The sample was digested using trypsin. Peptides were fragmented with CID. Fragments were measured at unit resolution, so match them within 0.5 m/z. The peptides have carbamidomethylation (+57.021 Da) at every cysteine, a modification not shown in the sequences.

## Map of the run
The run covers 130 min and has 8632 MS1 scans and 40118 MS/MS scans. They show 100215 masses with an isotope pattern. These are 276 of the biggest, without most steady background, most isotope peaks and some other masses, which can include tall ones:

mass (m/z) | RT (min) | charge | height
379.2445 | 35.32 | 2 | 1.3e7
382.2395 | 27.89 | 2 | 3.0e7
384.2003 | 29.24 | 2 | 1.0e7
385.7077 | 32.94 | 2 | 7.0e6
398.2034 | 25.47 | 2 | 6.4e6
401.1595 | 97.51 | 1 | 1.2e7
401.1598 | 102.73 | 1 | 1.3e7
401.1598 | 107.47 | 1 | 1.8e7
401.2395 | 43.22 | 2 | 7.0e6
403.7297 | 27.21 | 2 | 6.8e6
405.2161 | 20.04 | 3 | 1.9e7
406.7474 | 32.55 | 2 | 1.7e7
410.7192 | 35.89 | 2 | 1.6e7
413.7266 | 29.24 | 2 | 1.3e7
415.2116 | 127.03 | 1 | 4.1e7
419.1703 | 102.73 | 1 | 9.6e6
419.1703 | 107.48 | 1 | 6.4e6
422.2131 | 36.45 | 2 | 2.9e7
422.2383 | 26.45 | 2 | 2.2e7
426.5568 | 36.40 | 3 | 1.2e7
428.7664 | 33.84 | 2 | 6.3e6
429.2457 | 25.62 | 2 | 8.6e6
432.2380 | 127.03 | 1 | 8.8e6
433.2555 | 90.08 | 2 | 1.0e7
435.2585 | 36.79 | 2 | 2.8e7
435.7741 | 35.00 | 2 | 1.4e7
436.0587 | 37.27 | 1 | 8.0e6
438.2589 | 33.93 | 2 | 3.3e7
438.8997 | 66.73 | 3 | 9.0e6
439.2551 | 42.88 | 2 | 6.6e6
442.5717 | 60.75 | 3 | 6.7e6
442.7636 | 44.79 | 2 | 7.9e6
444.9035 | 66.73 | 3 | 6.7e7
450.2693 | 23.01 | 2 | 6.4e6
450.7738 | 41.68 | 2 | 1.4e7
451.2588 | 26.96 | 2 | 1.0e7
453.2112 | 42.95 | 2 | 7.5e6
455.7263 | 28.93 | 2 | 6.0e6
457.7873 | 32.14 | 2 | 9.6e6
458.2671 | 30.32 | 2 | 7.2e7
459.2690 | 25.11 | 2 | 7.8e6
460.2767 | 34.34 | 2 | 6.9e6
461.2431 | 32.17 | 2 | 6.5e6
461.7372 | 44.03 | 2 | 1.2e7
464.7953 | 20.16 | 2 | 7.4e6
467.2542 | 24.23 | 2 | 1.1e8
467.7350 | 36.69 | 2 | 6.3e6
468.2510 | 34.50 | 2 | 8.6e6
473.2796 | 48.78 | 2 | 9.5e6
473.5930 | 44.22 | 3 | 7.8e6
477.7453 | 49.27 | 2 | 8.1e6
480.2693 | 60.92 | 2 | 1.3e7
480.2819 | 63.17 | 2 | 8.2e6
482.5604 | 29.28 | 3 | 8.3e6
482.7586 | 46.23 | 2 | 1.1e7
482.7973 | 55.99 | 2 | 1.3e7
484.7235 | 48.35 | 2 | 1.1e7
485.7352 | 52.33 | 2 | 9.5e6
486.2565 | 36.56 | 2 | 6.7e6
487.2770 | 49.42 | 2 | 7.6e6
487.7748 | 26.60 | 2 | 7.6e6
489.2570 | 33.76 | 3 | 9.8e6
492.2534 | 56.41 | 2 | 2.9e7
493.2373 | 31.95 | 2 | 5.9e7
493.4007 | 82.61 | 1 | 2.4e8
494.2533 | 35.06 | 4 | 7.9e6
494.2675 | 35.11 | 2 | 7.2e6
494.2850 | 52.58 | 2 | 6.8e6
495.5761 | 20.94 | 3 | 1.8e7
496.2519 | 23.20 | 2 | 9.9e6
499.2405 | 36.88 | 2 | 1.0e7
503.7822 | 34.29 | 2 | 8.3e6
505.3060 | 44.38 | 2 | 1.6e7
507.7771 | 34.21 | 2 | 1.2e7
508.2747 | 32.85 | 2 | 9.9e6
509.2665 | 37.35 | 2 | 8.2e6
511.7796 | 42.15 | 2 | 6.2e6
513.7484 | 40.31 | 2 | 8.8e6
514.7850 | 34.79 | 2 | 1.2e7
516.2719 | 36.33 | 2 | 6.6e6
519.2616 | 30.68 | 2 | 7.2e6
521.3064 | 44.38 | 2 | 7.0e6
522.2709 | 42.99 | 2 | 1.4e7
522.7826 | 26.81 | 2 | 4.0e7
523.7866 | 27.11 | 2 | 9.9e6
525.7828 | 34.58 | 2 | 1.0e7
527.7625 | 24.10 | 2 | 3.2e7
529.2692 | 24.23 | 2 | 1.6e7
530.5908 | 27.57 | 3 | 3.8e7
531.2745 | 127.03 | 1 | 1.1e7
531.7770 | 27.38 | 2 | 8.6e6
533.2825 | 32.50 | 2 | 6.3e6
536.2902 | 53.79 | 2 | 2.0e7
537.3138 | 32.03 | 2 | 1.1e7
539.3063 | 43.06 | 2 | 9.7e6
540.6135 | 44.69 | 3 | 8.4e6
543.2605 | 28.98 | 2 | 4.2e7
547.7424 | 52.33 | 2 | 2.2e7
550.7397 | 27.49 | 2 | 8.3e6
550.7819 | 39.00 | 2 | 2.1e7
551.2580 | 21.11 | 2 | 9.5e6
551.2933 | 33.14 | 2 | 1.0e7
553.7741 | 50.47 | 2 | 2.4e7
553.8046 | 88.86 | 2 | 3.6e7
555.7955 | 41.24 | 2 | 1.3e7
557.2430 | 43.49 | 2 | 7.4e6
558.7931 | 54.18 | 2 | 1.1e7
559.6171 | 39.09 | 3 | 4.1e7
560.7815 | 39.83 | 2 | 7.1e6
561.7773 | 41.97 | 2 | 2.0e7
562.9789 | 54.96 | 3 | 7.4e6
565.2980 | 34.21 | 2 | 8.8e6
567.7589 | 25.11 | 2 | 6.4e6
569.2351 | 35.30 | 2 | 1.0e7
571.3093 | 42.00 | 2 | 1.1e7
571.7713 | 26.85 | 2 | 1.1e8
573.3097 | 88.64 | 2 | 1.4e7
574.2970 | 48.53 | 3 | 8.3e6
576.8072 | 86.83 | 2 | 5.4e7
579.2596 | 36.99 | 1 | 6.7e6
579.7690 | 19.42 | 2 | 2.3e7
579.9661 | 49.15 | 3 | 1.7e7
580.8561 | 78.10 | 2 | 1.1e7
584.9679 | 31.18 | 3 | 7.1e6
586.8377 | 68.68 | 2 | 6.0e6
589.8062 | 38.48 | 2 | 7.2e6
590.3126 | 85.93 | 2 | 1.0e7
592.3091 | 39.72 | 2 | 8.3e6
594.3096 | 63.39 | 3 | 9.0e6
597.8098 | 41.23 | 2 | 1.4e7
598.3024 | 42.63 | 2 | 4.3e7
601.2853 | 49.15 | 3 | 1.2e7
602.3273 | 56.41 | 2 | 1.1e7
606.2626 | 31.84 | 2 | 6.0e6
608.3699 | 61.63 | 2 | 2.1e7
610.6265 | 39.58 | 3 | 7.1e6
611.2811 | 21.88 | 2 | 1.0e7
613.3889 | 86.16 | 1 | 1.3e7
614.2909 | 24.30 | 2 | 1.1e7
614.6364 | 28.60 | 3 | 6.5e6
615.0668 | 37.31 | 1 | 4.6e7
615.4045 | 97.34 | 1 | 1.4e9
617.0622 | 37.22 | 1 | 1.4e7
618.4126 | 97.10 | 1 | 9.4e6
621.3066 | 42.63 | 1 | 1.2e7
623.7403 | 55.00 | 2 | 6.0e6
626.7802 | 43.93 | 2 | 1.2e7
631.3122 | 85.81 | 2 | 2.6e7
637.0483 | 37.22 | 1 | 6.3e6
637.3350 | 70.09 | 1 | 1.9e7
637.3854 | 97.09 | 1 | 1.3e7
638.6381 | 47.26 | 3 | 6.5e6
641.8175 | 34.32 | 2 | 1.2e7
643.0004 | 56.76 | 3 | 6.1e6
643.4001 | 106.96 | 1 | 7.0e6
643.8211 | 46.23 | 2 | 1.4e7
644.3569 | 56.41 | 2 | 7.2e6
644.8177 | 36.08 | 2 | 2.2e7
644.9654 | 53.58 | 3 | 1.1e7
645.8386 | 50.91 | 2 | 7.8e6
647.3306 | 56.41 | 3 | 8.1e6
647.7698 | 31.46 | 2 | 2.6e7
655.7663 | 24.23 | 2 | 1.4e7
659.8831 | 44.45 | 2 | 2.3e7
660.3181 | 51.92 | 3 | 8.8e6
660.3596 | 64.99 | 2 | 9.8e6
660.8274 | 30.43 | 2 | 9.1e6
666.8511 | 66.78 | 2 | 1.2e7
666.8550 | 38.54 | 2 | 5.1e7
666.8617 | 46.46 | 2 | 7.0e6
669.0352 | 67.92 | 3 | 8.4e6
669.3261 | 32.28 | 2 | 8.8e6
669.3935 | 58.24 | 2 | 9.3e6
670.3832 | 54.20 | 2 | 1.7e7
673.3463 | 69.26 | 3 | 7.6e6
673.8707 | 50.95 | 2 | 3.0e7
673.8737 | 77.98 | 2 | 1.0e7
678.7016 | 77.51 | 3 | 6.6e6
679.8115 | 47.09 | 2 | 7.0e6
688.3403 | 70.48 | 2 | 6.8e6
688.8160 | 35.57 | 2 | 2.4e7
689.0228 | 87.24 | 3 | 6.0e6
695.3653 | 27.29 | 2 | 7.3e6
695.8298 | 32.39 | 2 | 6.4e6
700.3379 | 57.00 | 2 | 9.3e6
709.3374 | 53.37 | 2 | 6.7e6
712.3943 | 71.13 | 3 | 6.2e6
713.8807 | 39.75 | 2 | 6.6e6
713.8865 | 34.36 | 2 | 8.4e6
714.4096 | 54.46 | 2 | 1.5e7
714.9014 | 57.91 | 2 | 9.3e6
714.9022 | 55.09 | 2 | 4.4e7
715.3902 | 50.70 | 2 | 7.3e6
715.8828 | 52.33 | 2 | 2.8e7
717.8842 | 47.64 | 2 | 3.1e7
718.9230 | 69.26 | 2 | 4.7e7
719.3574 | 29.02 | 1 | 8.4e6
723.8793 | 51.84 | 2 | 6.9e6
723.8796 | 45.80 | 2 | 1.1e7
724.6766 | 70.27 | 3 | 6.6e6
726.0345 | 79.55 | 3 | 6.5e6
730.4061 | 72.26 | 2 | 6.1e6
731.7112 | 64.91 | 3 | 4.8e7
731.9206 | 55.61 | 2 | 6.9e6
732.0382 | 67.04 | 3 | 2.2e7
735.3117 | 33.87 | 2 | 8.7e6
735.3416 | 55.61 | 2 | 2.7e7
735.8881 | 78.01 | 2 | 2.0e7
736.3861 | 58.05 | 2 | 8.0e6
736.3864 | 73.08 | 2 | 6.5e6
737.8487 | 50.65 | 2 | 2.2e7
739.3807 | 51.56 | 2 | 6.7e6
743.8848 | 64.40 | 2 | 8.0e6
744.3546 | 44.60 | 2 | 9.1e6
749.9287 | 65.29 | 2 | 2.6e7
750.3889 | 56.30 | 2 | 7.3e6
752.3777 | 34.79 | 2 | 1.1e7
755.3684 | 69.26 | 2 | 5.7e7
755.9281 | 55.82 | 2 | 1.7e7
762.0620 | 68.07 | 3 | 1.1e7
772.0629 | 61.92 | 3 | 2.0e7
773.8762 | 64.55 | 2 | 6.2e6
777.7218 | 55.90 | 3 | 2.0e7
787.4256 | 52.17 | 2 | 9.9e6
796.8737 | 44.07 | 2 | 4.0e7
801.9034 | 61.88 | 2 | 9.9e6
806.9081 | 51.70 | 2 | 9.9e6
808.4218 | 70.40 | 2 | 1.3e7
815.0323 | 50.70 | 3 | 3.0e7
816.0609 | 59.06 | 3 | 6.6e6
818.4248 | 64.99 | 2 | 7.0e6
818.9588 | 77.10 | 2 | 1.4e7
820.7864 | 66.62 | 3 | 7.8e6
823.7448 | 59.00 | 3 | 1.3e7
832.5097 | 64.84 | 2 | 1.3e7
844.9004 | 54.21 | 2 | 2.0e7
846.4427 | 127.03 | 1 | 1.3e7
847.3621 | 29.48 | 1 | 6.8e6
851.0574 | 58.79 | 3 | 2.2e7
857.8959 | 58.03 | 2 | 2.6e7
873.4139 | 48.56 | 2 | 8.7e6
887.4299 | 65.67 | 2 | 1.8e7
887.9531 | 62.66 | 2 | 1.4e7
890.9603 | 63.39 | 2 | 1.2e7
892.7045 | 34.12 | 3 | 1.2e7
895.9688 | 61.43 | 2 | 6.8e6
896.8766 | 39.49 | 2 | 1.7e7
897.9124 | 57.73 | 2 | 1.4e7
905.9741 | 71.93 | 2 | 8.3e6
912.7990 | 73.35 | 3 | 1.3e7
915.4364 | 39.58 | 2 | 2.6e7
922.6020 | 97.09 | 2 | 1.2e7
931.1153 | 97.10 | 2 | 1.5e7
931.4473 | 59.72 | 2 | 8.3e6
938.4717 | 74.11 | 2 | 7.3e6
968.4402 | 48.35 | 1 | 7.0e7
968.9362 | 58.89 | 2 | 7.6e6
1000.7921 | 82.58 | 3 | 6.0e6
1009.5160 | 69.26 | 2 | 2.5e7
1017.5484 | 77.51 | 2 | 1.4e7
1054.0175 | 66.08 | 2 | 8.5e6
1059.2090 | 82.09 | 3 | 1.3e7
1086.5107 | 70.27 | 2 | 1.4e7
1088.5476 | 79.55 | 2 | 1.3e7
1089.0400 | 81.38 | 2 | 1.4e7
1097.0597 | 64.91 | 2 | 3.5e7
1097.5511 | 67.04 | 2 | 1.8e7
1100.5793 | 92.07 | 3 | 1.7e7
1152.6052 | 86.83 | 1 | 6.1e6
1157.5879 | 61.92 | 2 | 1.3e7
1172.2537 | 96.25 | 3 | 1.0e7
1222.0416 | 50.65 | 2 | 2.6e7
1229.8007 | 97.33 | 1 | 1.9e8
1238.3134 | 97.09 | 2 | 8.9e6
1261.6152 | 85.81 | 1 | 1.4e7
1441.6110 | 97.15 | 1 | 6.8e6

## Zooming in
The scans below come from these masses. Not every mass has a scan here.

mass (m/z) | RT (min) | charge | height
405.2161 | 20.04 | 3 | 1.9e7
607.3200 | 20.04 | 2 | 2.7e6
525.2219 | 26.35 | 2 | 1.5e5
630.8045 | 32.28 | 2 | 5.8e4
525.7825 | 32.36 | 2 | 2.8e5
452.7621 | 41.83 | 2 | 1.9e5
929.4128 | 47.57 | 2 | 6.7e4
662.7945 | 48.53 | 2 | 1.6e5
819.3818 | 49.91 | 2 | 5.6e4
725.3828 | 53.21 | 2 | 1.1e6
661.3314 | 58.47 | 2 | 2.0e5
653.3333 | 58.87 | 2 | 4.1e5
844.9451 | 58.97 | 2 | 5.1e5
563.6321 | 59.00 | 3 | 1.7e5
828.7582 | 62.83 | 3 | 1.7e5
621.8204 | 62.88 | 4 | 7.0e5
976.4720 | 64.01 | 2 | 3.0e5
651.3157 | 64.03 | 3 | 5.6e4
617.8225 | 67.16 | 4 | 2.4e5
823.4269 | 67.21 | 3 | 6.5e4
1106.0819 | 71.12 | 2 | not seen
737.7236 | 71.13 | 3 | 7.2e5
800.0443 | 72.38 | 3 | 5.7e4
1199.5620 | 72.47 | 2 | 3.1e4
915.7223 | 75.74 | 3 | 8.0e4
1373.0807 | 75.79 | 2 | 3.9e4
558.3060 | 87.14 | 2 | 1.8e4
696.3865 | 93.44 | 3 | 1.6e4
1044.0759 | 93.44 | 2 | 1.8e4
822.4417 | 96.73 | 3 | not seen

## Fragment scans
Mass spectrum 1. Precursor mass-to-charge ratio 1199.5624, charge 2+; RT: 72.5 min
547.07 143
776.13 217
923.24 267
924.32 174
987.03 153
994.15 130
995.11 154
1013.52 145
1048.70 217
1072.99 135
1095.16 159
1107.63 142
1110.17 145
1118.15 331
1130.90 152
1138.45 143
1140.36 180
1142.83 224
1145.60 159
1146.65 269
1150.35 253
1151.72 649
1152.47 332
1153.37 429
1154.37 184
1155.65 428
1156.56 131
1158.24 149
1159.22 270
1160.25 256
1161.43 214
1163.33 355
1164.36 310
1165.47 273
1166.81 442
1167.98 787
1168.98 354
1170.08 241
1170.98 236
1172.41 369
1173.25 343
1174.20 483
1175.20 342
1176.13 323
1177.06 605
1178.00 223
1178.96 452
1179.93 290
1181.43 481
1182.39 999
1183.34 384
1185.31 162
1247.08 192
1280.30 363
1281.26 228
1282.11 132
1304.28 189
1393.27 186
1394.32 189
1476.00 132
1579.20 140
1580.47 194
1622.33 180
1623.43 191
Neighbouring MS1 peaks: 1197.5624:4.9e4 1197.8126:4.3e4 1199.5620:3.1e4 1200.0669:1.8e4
Matched peaks:
1280.30 → y12
1152.47 → y11
1118.15 → b10
923.24 → y8
1281.26 → y12+i
776.13 → y7
1623.43 → b15+i
1394.32 → y13+i
1393.27 → y13
1622.33 → b15
924.32 → y8+i
1095.16 → y10
987.03 → b9-H2O
547.07 → y5
994.15 → y9
Candidate: STDASLDEWLQGTAFTQSQANK
ID confidence: high, 90%

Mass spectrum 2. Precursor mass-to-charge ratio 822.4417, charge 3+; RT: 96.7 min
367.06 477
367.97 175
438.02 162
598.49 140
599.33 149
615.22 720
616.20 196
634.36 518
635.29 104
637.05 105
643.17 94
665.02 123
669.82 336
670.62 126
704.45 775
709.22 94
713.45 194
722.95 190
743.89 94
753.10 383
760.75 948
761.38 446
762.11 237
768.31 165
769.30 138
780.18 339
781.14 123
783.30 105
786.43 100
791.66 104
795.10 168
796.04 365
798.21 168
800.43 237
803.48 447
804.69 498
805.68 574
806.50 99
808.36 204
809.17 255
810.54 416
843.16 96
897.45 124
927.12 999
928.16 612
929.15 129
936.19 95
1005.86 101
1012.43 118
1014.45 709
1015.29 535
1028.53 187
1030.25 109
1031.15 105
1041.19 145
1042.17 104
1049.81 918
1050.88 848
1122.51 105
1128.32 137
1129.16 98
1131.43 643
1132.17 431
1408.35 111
Matched peaks:
927.12 → y8
760.75 → b15-H2O^2
1049.81 → b20^2
704.45 → b14-H2O^2
1014.45 → b19^2
1131.43 → b21^2
928.16 → y8+i
634.36 → b12^2
367.06 → y3
780.18 → y7
669.82 → b13^2
713.45 → b14^2
768.31 → b7
438.02 → y4
665.02 → y6
781.14 → y7+i
1122.51 → b21-H2O^2
936.19 → b9
709.22 → y13^2
Candidate: IGLVQQEPALFAASIFDNIAYGK
ID confidence: very high, 99%

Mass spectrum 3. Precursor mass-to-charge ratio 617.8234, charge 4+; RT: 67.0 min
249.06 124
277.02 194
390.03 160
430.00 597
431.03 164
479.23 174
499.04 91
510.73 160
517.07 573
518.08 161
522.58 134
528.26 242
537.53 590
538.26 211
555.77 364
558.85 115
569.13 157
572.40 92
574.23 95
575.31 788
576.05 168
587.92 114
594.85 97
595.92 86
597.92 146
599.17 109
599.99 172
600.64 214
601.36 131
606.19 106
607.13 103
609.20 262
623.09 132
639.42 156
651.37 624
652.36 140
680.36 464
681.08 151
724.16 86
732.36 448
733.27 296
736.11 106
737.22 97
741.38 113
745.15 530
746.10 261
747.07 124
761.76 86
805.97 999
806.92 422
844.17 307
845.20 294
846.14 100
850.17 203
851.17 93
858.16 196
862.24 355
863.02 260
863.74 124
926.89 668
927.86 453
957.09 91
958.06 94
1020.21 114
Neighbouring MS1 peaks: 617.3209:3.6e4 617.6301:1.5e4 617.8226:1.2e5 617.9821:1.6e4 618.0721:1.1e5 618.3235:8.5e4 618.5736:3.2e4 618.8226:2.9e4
Matched peaks:
805.97 → b13^2
575.31 → b10^2
926.89 → b15^2
651.37 → b16^3 or y11-H2O^2
430.00 → y4
537.53 → b13^3
517.07 → y5
745.15 → y7
680.36 → b17^3
732.36 → b12^2
862.24 → b14^2
746.10 → y7+i
858.16 → y8
431.03 → y4+i
518.08 → y5+i
639.42 → b11^2
1020.21 → b17^2
599.17 → y6-NH3
499.04 → y5-H2O
Candidate: MHLIDISNKPQWFLEVSPEGK
ID confidence: high, 85%

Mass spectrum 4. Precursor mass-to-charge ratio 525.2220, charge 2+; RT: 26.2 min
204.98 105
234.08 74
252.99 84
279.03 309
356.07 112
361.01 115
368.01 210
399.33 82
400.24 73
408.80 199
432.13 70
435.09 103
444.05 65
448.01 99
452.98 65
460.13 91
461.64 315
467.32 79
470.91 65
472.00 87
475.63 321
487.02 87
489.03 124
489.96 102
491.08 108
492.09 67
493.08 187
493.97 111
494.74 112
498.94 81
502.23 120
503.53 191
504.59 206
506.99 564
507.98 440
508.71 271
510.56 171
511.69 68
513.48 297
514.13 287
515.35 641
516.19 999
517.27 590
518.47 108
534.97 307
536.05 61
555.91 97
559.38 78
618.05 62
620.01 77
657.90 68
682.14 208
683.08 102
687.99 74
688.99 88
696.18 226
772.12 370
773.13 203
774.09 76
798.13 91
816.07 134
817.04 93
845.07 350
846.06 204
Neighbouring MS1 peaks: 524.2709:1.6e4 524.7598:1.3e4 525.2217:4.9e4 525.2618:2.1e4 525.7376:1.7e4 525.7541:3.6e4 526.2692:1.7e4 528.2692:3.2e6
Matched peaks:
516.19 → precursor-H2O^2
845.07 → y7
534.97 → y5
368.01 → b3
682.14 → y6
846.06 → y7+i
361.01 → y3
204.98 → b2
683.08 → y6+i
448.01 → y4
688.99 → b6
536.05 → y5+i
Candidate: GM[Oxidation]YFSSADR
ID confidence: very high, 98%

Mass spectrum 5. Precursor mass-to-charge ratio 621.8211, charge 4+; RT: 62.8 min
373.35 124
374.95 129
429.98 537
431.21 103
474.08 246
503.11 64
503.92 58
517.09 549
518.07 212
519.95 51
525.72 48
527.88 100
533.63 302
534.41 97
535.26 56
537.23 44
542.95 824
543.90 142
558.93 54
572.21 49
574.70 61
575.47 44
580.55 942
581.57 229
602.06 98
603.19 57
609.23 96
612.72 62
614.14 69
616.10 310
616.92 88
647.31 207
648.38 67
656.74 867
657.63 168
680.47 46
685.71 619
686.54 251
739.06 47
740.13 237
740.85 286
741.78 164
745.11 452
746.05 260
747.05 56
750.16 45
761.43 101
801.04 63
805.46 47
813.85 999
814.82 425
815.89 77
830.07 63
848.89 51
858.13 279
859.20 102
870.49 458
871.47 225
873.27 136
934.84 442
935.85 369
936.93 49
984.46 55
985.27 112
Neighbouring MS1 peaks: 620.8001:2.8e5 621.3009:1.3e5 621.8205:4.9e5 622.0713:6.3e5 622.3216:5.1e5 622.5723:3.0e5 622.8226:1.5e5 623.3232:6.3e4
Against scan 3, this peptide measures about 15.99 Da heavier. Shared peaks include scan 3's y4, y5, y7 and y8. Shifted by that mass, divided by the ion's charge: that scan's b11^2 to 647.31, b12^2 to 740.13, b13^2 to 813.85, b13^3 to 542.95, b14^2 to 870.49.
Matched peaks:
813.85 → b13^2
580.55 → b14^3
656.74 → b16^3
542.95 → b13^3
685.71 → b17^3
517.09 → y5
429.98 → y4
870.49 → b14^2
745.11 → y7
934.84 → b15^2
616.10 → y6
858.13 → y8
746.05 → y7+i
740.13 → b12^2
518.07 → y5+i
647.31 → b11^2
873.27 → y15^2
859.20 → y8+i
616.92 → y6+i
503.11 → y9^2
984.46 → b16^2
739.06 → b6
Candidate: M[Oxidation]HLIDISNKPQWFLEVSPEGK
ID confidence: very high, 99%

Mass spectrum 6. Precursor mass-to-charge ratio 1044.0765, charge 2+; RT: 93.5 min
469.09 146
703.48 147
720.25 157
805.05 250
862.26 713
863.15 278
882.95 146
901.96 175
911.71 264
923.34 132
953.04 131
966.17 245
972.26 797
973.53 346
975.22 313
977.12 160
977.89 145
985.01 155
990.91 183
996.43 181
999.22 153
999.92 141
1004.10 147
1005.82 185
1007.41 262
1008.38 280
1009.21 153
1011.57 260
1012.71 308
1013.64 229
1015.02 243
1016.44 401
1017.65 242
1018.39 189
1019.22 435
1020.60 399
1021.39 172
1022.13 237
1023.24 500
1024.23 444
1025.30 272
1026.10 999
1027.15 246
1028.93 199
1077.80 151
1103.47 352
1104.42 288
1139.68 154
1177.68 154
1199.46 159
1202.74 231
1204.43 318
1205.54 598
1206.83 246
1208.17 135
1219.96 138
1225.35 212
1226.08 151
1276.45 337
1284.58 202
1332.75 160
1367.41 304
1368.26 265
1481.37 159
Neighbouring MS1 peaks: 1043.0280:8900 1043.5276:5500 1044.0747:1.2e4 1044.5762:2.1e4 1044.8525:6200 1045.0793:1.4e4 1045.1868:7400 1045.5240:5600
Matched peaks:
862.26 → y8
1023.24 → b9-H2O
1103.47 → y11
1204.43 → y12
975.22 → y9
1367.41 → y13
1104.42 → y11+i
863.15 → y8+i
1368.26 → y13+i
805.05 → y7
966.17 → b8-H2O
1225.35 → b11
720.25 → b6
882.95 → b7
469.09 → y4-NH3
Candidate: VQDYTLYTGALGTAFLLLK
ID confidence: high, 90%

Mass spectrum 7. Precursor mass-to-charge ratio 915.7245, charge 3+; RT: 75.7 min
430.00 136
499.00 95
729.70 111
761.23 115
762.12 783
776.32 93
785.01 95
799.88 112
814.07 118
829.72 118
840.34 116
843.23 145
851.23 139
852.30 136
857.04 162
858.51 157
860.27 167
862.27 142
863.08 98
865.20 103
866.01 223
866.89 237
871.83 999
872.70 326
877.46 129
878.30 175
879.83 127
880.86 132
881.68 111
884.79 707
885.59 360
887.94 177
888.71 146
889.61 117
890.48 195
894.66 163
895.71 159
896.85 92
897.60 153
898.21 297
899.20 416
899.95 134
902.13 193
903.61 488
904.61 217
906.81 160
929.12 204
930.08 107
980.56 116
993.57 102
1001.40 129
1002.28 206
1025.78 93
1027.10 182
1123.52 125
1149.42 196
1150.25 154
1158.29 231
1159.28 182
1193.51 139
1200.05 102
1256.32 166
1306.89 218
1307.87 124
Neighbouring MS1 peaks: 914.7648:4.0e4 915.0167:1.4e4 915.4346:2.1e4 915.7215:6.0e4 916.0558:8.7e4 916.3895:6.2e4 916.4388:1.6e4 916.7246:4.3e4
Matched peaks:
898.21 → b8
1158.29 → b10 or y21^2
1306.89 → b23^2
929.12 → y9
1027.10 → b9
1256.32 → b22^2
430.00 → b4
814.07 → y8
729.70 → y14^2
930.08 → y9+i
785.01 → b7
499.00 → y5
Candidate: AEQTPEELEMEDGDEIDAMLHQTGG
ID confidence: high, 90%

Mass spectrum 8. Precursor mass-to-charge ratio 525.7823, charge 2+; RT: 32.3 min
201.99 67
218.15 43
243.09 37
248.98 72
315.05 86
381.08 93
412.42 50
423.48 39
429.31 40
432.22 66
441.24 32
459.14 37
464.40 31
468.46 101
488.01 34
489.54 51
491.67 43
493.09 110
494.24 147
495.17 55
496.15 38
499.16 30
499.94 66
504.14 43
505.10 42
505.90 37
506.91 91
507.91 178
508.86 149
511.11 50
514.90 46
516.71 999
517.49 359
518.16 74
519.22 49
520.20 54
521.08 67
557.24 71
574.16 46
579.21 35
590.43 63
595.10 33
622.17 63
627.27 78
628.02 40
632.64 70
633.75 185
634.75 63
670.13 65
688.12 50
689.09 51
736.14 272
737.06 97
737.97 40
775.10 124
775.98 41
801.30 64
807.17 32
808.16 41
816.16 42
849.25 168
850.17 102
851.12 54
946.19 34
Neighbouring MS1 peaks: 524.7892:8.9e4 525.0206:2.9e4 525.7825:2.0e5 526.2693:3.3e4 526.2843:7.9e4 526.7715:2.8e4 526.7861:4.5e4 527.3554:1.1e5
Matched peaks:
516.71 → precursor-H2O^2
736.14 → y6
849.25 → y7
494.24 → y4
850.17 → y7+i
737.06 → y6+i
381.08 → y3
315.05 → b3
557.24 → b5
201.99 → b2
622.17 → y5
495.17 → y4+i
218.15 → y2
Candidate: NSLNQLYAK
ID confidence: very high, 99%

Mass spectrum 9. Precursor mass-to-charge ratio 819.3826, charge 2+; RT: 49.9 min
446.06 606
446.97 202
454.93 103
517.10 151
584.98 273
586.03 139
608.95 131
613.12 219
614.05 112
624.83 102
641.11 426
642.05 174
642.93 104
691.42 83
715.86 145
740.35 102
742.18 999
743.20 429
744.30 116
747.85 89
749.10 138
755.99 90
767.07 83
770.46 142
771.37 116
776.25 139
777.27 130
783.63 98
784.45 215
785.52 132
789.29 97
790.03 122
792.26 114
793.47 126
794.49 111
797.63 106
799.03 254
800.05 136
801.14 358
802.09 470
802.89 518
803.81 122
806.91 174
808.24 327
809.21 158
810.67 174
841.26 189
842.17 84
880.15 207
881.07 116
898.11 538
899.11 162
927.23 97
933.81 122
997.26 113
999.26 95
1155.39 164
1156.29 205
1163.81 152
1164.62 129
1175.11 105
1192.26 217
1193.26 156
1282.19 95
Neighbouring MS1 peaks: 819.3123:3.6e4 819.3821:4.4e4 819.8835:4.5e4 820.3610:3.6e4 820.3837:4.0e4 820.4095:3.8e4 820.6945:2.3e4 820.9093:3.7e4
Matched peaks:
446.06 → y4
641.11 → y12^2
446.97 → y4+i
810.67 → precursor-H2O^2
517.10 → y5
789.29 → y8
Candidate: WAVEFTDNSAAPSSR
ID confidence: very low, 30%

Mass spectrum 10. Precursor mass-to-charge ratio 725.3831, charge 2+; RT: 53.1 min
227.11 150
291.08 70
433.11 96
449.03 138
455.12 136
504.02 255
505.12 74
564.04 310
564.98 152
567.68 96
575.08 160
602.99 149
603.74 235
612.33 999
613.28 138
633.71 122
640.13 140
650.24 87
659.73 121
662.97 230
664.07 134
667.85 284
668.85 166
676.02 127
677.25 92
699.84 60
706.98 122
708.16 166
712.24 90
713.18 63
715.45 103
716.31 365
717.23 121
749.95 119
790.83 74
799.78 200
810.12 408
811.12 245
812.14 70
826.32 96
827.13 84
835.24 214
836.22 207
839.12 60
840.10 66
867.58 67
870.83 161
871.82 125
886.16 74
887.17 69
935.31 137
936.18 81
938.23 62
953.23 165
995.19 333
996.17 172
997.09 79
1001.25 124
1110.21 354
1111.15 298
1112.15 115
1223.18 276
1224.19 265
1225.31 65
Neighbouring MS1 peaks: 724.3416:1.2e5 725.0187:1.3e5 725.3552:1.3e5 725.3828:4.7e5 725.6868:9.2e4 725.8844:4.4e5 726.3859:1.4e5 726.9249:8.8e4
Matched peaks:
612.33 → y12^2
810.12 → y8
716.31 → precursor-H2O^2
1110.21 → y11
995.19 → y10
564.04 → y6
1111.15 → y11+i
811.12 → y8+i
662.97 → y7
996.17 → y10+i
564.98 → y6+i
640.13 → b6
449.03 → y5
455.12 → b4
1001.25 → b9
886.16 → b8
291.08 → y3
938.23 → y9
Candidate: LLIDGQFVDSASGK
ID confidence: very high, 99%

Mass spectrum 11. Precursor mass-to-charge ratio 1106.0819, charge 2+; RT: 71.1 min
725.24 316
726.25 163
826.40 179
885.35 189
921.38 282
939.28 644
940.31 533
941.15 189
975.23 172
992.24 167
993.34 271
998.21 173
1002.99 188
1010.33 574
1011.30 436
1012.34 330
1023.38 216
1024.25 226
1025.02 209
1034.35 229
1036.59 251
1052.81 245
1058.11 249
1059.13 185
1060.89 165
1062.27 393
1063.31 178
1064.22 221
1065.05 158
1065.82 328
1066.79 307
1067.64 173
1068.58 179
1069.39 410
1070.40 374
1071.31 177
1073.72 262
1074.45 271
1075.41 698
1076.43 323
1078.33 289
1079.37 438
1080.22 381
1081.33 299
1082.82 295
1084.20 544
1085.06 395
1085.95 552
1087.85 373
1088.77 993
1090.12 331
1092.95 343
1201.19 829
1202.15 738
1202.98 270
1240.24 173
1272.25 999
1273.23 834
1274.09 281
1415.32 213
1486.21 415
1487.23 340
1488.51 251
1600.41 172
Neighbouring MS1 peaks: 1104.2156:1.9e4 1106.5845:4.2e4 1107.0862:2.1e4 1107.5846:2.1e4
Matched peaks:
1272.25 → y12
1273.23 → y12+i
1201.19 → y11
1202.15 → y11+i
939.28 → b9
1010.33 → b10
1011.30 → b10+i
1486.21 → y14
1487.23 → y14+i
725.24 → b7
921.38 → b9-H2O
993.34 → b10-NH3
826.40 → b8
975.23 → y9
992.24 → b10-H2O
726.25 → b7+i
Candidate: KGELALLTIAPEYAFGSSESK
ID confidence: high, 90%

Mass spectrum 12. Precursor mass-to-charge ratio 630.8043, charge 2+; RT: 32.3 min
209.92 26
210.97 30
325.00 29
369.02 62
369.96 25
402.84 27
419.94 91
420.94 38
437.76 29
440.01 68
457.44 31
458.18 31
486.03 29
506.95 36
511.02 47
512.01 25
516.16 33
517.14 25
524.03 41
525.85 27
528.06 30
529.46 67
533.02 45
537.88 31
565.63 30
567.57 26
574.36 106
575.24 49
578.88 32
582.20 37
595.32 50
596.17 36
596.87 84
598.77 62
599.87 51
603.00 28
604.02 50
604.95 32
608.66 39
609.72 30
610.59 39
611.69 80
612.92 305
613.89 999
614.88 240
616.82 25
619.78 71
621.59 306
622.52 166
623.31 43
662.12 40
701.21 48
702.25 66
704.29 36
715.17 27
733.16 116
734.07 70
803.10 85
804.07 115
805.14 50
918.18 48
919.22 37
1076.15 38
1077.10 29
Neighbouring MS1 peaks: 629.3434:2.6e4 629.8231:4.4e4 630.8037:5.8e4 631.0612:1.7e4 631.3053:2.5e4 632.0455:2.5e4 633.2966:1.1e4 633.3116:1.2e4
Matched peaks:
621.59 → precursor-H2O^2
733.16 → y6
804.07 → y7
419.94 → y3
734.07 → y6+i
440.01 → b5-NH3
805.14 → y7+i
918.18 → y8
511.02 → b6-NH3
533.02 → y4
662.12 → y5
516.16 → y4-NH3
528.06 → b6
325.00 → b4-H2O
715.17 → y6-H2O
Candidate: PSSANAAELMNR
ID confidence: very high, 99%

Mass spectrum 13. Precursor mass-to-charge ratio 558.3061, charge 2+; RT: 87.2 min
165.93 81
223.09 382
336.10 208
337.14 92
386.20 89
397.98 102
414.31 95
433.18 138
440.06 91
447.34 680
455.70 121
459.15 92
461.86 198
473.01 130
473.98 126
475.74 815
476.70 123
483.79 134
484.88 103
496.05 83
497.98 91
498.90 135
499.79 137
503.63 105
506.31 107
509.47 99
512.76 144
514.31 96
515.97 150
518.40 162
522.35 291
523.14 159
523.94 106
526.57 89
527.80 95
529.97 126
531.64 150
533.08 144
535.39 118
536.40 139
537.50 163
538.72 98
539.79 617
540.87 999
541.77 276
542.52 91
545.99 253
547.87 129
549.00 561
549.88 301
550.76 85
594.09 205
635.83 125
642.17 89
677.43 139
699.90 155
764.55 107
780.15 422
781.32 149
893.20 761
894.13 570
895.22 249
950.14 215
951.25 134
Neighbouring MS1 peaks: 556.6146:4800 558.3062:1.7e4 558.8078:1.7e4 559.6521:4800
Matched peaks:
475.74 → b8^2
893.20 → b7
447.34 → b7^2
549.00 → precursor-H2O^2
780.15 → b6
223.09 → y2
336.10 → y3
594.09 → b5
781.32 → b6+i
397.98 → b3
165.93 → y1
Candidate: FHLPVWLGF
ID confidence: very high, 99%

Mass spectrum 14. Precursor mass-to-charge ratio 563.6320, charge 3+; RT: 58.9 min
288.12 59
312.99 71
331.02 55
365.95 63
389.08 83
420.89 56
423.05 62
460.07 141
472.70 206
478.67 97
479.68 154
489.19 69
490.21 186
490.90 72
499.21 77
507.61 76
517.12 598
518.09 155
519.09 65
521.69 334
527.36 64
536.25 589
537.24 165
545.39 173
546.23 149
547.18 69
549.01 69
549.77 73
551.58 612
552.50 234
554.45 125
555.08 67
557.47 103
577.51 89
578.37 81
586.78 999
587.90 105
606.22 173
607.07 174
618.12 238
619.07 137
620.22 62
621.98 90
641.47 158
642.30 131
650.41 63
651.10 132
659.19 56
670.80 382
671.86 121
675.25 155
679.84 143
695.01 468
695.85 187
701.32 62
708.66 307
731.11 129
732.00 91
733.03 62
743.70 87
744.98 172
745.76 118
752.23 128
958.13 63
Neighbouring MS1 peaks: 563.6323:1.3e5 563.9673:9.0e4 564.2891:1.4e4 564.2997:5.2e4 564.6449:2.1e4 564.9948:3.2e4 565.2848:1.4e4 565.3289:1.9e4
Matched peaks:
586.78 → b12^2
517.12 → y5
536.25 → b11^2
618.12 → y6
518.09 → y5+i
675.25 → b7
479.68 → b10^2
679.84 → y14^2
460.07 → y4
651.10 → y13^2 or b14^2
731.11 → y7
743.70 → y15^2
389.08 → y3
507.61 → y10^2
312.99 → b3-H2O
958.13 → b10
701.32 → b15^2
288.12 → y2
331.02 → b3
Candidate: DSQGADTAVLLTGATIR
ID confidence: very high, 99%

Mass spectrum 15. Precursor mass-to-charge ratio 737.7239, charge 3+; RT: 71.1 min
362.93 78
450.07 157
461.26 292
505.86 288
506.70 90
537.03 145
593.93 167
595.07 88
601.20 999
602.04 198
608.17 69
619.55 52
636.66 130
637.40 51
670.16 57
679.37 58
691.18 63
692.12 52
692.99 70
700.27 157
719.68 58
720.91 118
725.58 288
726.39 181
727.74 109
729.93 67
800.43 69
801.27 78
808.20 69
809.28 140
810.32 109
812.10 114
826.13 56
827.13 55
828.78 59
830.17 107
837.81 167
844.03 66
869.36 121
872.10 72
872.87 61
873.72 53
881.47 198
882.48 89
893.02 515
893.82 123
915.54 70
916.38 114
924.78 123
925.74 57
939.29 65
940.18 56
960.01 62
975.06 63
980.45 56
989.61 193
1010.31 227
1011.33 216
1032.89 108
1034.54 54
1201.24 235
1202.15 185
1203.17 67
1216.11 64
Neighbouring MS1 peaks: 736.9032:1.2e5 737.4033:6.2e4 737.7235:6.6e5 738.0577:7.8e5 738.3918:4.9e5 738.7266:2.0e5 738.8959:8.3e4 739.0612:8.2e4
The same neutral mass as scan 11, at another charge and at about the same time. The peaks in common include that scan's b8, b9, b10, y9 and y11.
Matched peaks:
601.20 → y11^2
505.86 → b10^2
1201.24 → y11
1010.31 → b10
881.47 → b17^2
989.61 → b19^2
1202.15 → y11+i
593.93 → y6
837.81 → b16^2
700.27 → b13^2
450.07 → y4
537.03 → y5
809.28 → b15^2 or b8-NH3
636.66 → y12^2
924.78 → b18^2
812.10 → y8
1032.89 → b20^2 or y20-H2O^2
595.07 → y6+i
362.93 → y3
692.99 → y13^2
808.20 → b8-H2O
939.29 → b9
975.06 → y9
826.13 → b8
Candidate: KGELALLTIAPEYAFGSSESK
ID confidence: very high, 99%

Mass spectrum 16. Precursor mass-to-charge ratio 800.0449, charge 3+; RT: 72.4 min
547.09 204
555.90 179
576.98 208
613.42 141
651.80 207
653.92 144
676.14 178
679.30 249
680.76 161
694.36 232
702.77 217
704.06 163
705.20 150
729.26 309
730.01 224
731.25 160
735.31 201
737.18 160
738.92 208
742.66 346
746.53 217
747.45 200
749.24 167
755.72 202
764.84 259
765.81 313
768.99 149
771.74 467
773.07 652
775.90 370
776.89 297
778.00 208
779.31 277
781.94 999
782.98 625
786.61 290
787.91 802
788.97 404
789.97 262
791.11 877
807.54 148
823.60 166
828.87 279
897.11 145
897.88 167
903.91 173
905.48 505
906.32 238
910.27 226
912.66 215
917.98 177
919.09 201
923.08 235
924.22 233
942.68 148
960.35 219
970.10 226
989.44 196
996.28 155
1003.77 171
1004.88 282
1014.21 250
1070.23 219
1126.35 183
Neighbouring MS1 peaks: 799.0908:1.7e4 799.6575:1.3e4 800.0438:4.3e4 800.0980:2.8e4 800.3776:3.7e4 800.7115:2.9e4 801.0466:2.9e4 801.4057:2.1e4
Matched peaks:
729.26 → b14-H2O^2
970.10 → b18^2
702.77 → b13^2
912.66 → y16^2
576.98 → y11^2
Candidate: STDASLDEWLQGTAFTQSQANK
ID confidence: high, 90%

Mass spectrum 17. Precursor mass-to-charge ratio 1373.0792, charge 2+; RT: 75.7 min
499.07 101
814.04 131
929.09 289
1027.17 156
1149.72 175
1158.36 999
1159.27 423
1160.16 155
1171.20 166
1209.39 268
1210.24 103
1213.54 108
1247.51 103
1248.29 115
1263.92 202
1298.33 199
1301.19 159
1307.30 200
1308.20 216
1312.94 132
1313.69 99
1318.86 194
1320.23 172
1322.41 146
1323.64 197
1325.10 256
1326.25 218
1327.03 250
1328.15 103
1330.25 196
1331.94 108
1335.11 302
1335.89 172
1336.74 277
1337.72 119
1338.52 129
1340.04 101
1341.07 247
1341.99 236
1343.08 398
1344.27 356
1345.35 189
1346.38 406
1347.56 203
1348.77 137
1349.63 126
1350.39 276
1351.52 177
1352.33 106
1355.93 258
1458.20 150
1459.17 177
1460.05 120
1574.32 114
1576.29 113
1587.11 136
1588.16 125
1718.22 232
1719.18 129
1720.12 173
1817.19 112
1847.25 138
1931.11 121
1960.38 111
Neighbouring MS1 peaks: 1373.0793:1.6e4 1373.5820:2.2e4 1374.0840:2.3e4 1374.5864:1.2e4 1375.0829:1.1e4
The same neutral mass as scan 7, in a different charge state and at about the same time. Shared peaks include scan 7's b9, y5, y8 and y9.
Matched peaks:
1158.36 → b10 or y21^2
1335.11 → b24^2
929.09 → y9
1718.22 → y16
1459.17 → b13
1171.20 → y11
1027.17 → b9
1458.20 → y14
814.04 → y8
1719.18 → y16+i
1460.05 → b13+i
1574.32 → b14
1960.38 → y18
499.07 → y5
Candidate: AEQTPEELEMEDGDEIDAMLHQTGG
ID confidence: very high, 99%

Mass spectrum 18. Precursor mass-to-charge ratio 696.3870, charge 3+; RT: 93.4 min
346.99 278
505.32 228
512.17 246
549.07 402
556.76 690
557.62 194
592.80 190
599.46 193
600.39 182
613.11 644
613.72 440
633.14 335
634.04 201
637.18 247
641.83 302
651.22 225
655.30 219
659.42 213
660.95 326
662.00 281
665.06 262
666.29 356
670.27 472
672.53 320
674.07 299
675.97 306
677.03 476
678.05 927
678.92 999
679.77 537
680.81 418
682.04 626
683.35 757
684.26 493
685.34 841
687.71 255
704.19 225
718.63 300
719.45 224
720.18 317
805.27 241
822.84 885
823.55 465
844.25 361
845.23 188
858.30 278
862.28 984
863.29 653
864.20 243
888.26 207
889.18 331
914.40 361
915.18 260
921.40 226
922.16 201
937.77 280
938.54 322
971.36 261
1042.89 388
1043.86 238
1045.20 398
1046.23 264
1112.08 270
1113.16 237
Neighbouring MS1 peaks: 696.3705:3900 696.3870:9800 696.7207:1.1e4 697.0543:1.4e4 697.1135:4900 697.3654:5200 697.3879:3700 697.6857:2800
Matched peaks:
556.76 → b10^2
613.11 → b11^2
914.40 → b17^2
720.18 → b6
641.83 → b12^2
858.30 → b16^2
971.36 → b18^2
805.27 → y7
Candidate: VQDYTLYTGALGTAFLLLK
ID confidence: high, 90%

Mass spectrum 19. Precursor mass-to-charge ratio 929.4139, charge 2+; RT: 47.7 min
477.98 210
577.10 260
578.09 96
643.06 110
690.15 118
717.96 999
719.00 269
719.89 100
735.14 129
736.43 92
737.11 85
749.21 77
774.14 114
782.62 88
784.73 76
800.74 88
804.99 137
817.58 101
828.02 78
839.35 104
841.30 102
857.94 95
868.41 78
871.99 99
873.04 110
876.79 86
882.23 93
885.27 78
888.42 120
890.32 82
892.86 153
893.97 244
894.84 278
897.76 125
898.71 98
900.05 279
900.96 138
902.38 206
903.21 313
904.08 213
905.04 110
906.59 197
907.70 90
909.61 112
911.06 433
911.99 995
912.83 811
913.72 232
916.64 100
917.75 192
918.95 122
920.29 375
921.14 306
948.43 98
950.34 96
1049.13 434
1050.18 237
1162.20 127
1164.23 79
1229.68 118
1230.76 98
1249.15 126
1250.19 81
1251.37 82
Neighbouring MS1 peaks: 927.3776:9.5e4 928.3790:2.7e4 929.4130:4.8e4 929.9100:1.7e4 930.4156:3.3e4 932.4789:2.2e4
Matched peaks:
1049.13 → y9
920.29 → precursor-H2O^2
577.10 → y5
1050.18 → y9+i
477.98 → y4
804.99 → y7
1162.20 → y10
1249.15 → y11
690.15 → y6
578.09 → y5+i
800.74 → y14^2
1250.19 → y11+i
Candidate: QEYSTSIDEDIVNCGK
ID confidence: very high, 99%

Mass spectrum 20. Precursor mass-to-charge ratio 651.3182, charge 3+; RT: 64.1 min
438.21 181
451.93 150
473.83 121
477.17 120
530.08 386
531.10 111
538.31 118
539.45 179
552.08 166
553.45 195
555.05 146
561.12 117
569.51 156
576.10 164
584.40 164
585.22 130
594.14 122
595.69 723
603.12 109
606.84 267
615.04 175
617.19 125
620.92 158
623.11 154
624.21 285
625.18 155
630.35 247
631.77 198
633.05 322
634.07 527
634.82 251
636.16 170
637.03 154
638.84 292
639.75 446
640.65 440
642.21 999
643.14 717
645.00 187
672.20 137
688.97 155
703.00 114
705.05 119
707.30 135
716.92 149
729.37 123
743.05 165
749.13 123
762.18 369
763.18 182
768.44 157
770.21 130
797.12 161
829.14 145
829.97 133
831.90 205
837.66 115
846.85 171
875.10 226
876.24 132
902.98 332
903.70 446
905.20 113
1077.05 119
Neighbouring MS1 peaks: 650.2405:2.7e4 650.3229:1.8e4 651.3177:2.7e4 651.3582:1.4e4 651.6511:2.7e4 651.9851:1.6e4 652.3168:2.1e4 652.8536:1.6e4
Matched peaks:
595.69 → b11^2
639.75 → y12^2
903.70 → b17^2
762.18 → y7
902.98 → y17^2
624.21 → b12^2
763.18 → y7+i
539.45 → b10^2
846.85 → b16^2 or y16^2
688.97 → b13^2
Candidate: M[Oxidation]LDADITDSVIGEGCVIK
ID confidence: high, 90%

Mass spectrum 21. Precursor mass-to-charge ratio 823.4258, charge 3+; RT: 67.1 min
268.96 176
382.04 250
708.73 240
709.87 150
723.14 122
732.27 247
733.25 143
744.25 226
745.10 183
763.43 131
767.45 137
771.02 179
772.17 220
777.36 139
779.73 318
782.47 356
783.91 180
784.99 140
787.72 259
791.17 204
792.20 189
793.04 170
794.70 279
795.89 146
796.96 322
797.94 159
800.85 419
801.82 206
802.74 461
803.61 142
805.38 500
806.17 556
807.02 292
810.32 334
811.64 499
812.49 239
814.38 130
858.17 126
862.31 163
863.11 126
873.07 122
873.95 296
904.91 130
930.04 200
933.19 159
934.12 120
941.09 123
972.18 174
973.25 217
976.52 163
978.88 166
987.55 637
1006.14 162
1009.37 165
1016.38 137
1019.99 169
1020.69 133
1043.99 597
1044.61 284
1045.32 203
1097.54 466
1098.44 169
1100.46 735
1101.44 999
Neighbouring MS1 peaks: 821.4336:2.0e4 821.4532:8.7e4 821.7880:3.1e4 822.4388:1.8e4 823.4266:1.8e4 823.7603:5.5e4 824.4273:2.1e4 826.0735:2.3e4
Same neutral mass as scan 3, in a different charge state and at about the same time. The peaks in common include scan 3's b12^2, b13^2, b14^2 and b17^2.
Matched peaks:
1100.46 → y19^2
987.55 → y17^2
1043.99 → y18^2
806.17 → b13^2
810.32 → b7
796.96 → b13-H2O^2
779.73 → y20^3
382.04 → b3
732.27 → b12^2
708.73 → y12^2
930.04 → y16^2
268.96 → b2
1019.99 → b17^2
976.52 → b16^2
862.31 → b14^2
Candidate: MHLIDISNKPQWFLEVSPEGK
ID confidence: very high, 99%

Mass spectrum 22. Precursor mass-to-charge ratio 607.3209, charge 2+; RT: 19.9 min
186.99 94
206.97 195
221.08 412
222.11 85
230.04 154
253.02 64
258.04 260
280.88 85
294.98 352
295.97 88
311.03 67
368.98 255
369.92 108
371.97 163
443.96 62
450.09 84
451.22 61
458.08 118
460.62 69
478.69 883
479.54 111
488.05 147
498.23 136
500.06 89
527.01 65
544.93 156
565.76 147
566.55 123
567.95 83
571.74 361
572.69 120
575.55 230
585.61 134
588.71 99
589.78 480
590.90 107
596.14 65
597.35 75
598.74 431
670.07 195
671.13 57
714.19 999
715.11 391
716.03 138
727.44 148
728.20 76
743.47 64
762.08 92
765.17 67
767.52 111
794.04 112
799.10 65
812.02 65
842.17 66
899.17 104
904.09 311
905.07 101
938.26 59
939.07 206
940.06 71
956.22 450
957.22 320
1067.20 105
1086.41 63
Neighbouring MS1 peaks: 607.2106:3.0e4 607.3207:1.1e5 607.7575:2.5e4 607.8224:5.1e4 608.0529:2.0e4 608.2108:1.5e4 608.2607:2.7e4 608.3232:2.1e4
Matched peaks:
714.19 → y6
478.69 → y9^2
956.22 → y9
715.11 → y6+i
571.74 → y10^2
957.22 → y9+i
258.04 → b2 or y2-NH3
371.97 → b4
230.04 → a2
488.05 → y4
1067.20 → b10
899.17 → y8
500.06 → b5
450.09 → y8^2
597.35 → b6
842.17 → y7
938.26 → y9-H2O
Candidate: AWGGKPENVQK
ID confidence: high, 90%

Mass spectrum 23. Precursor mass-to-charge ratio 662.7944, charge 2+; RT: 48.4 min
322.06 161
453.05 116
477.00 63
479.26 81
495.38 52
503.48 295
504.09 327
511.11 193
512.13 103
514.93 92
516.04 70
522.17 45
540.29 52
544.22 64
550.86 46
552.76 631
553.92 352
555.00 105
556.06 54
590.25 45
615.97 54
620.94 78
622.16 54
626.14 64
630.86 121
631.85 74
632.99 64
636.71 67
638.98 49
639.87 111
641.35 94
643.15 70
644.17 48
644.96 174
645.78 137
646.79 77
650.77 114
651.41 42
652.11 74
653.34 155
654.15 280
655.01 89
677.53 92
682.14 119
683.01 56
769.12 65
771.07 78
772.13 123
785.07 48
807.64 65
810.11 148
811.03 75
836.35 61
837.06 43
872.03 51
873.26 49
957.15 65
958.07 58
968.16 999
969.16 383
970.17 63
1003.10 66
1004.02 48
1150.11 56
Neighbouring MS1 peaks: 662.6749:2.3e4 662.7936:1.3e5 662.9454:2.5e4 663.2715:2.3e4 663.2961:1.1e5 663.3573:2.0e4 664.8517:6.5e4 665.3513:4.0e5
Matched peaks:
552.76 → y8^2
322.06 → y2
810.11 → y6
682.14 → y5
453.05 → y3
514.93 → b4
479.26 → y7^2
771.07 → b6
811.03 → y6+i
643.15 → b5
1003.10 → b8
957.15 → y7
626.14 → b5-NH3
683.01 → y5+i
872.03 → b7
1004.02 → b8+i
Candidate: GYFM[Oxidation]QQTMFR
ID confidence: very high, 99%

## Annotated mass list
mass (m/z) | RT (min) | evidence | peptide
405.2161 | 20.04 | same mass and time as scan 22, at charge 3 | AWGGKPENVQK
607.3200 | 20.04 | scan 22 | AWGGKPENVQK
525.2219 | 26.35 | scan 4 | GM[Oxidation]YFSSADR
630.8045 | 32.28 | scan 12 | PSSANAAELMNR
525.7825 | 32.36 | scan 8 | NSLNQLYAK
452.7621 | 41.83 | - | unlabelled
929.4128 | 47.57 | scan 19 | QEYSTSIDEDIVNCGK
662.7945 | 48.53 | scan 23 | GYFM[Oxidation]QQTMFR
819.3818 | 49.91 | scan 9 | WAVEFTDNSAAPSSR (only a guess)
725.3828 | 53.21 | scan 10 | LLIDGQFVDSASGK
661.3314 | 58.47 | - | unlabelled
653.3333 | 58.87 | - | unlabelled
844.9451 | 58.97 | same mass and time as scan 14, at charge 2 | DSQGADTAVLLTGATIR
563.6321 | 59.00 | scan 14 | DSQGADTAVLLTGATIR
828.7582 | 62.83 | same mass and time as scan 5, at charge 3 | M[Oxidation]HLIDISNKPQWFLEVSPEGK
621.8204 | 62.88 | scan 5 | M[Oxidation]HLIDISNKPQWFLEVSPEGK
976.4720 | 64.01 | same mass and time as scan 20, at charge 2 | M[Oxidation]LDADITDSVIGEGCVIK
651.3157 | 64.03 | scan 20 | M[Oxidation]LDADITDSVIGEGCVIK
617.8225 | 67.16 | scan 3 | MHLIDISNKPQWFLEVSPEGK
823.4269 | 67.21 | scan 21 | MHLIDISNKPQWFLEVSPEGK
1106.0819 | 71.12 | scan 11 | KGELALLTIAPEYAFGSSESK
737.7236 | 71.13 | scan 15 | KGELALLTIAPEYAFGSSESK
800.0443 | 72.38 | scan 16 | STDASLDEWLQGTAFTQSQANK
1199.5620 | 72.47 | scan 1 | STDASLDEWLQGTAFTQSQANK
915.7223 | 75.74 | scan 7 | AEQTPEELEMEDGDEIDAMLHQTGG
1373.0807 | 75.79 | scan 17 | AEQTPEELEMEDGDEIDAMLHQTGG
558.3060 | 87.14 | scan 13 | FHLPVWLGF
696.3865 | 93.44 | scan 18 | VQDYTLYTGALGTAFLLLK
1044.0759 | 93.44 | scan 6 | VQDYTLYTGALGTAFLLLK
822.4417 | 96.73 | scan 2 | IGLVQQEPALFAASIFDNIAYGK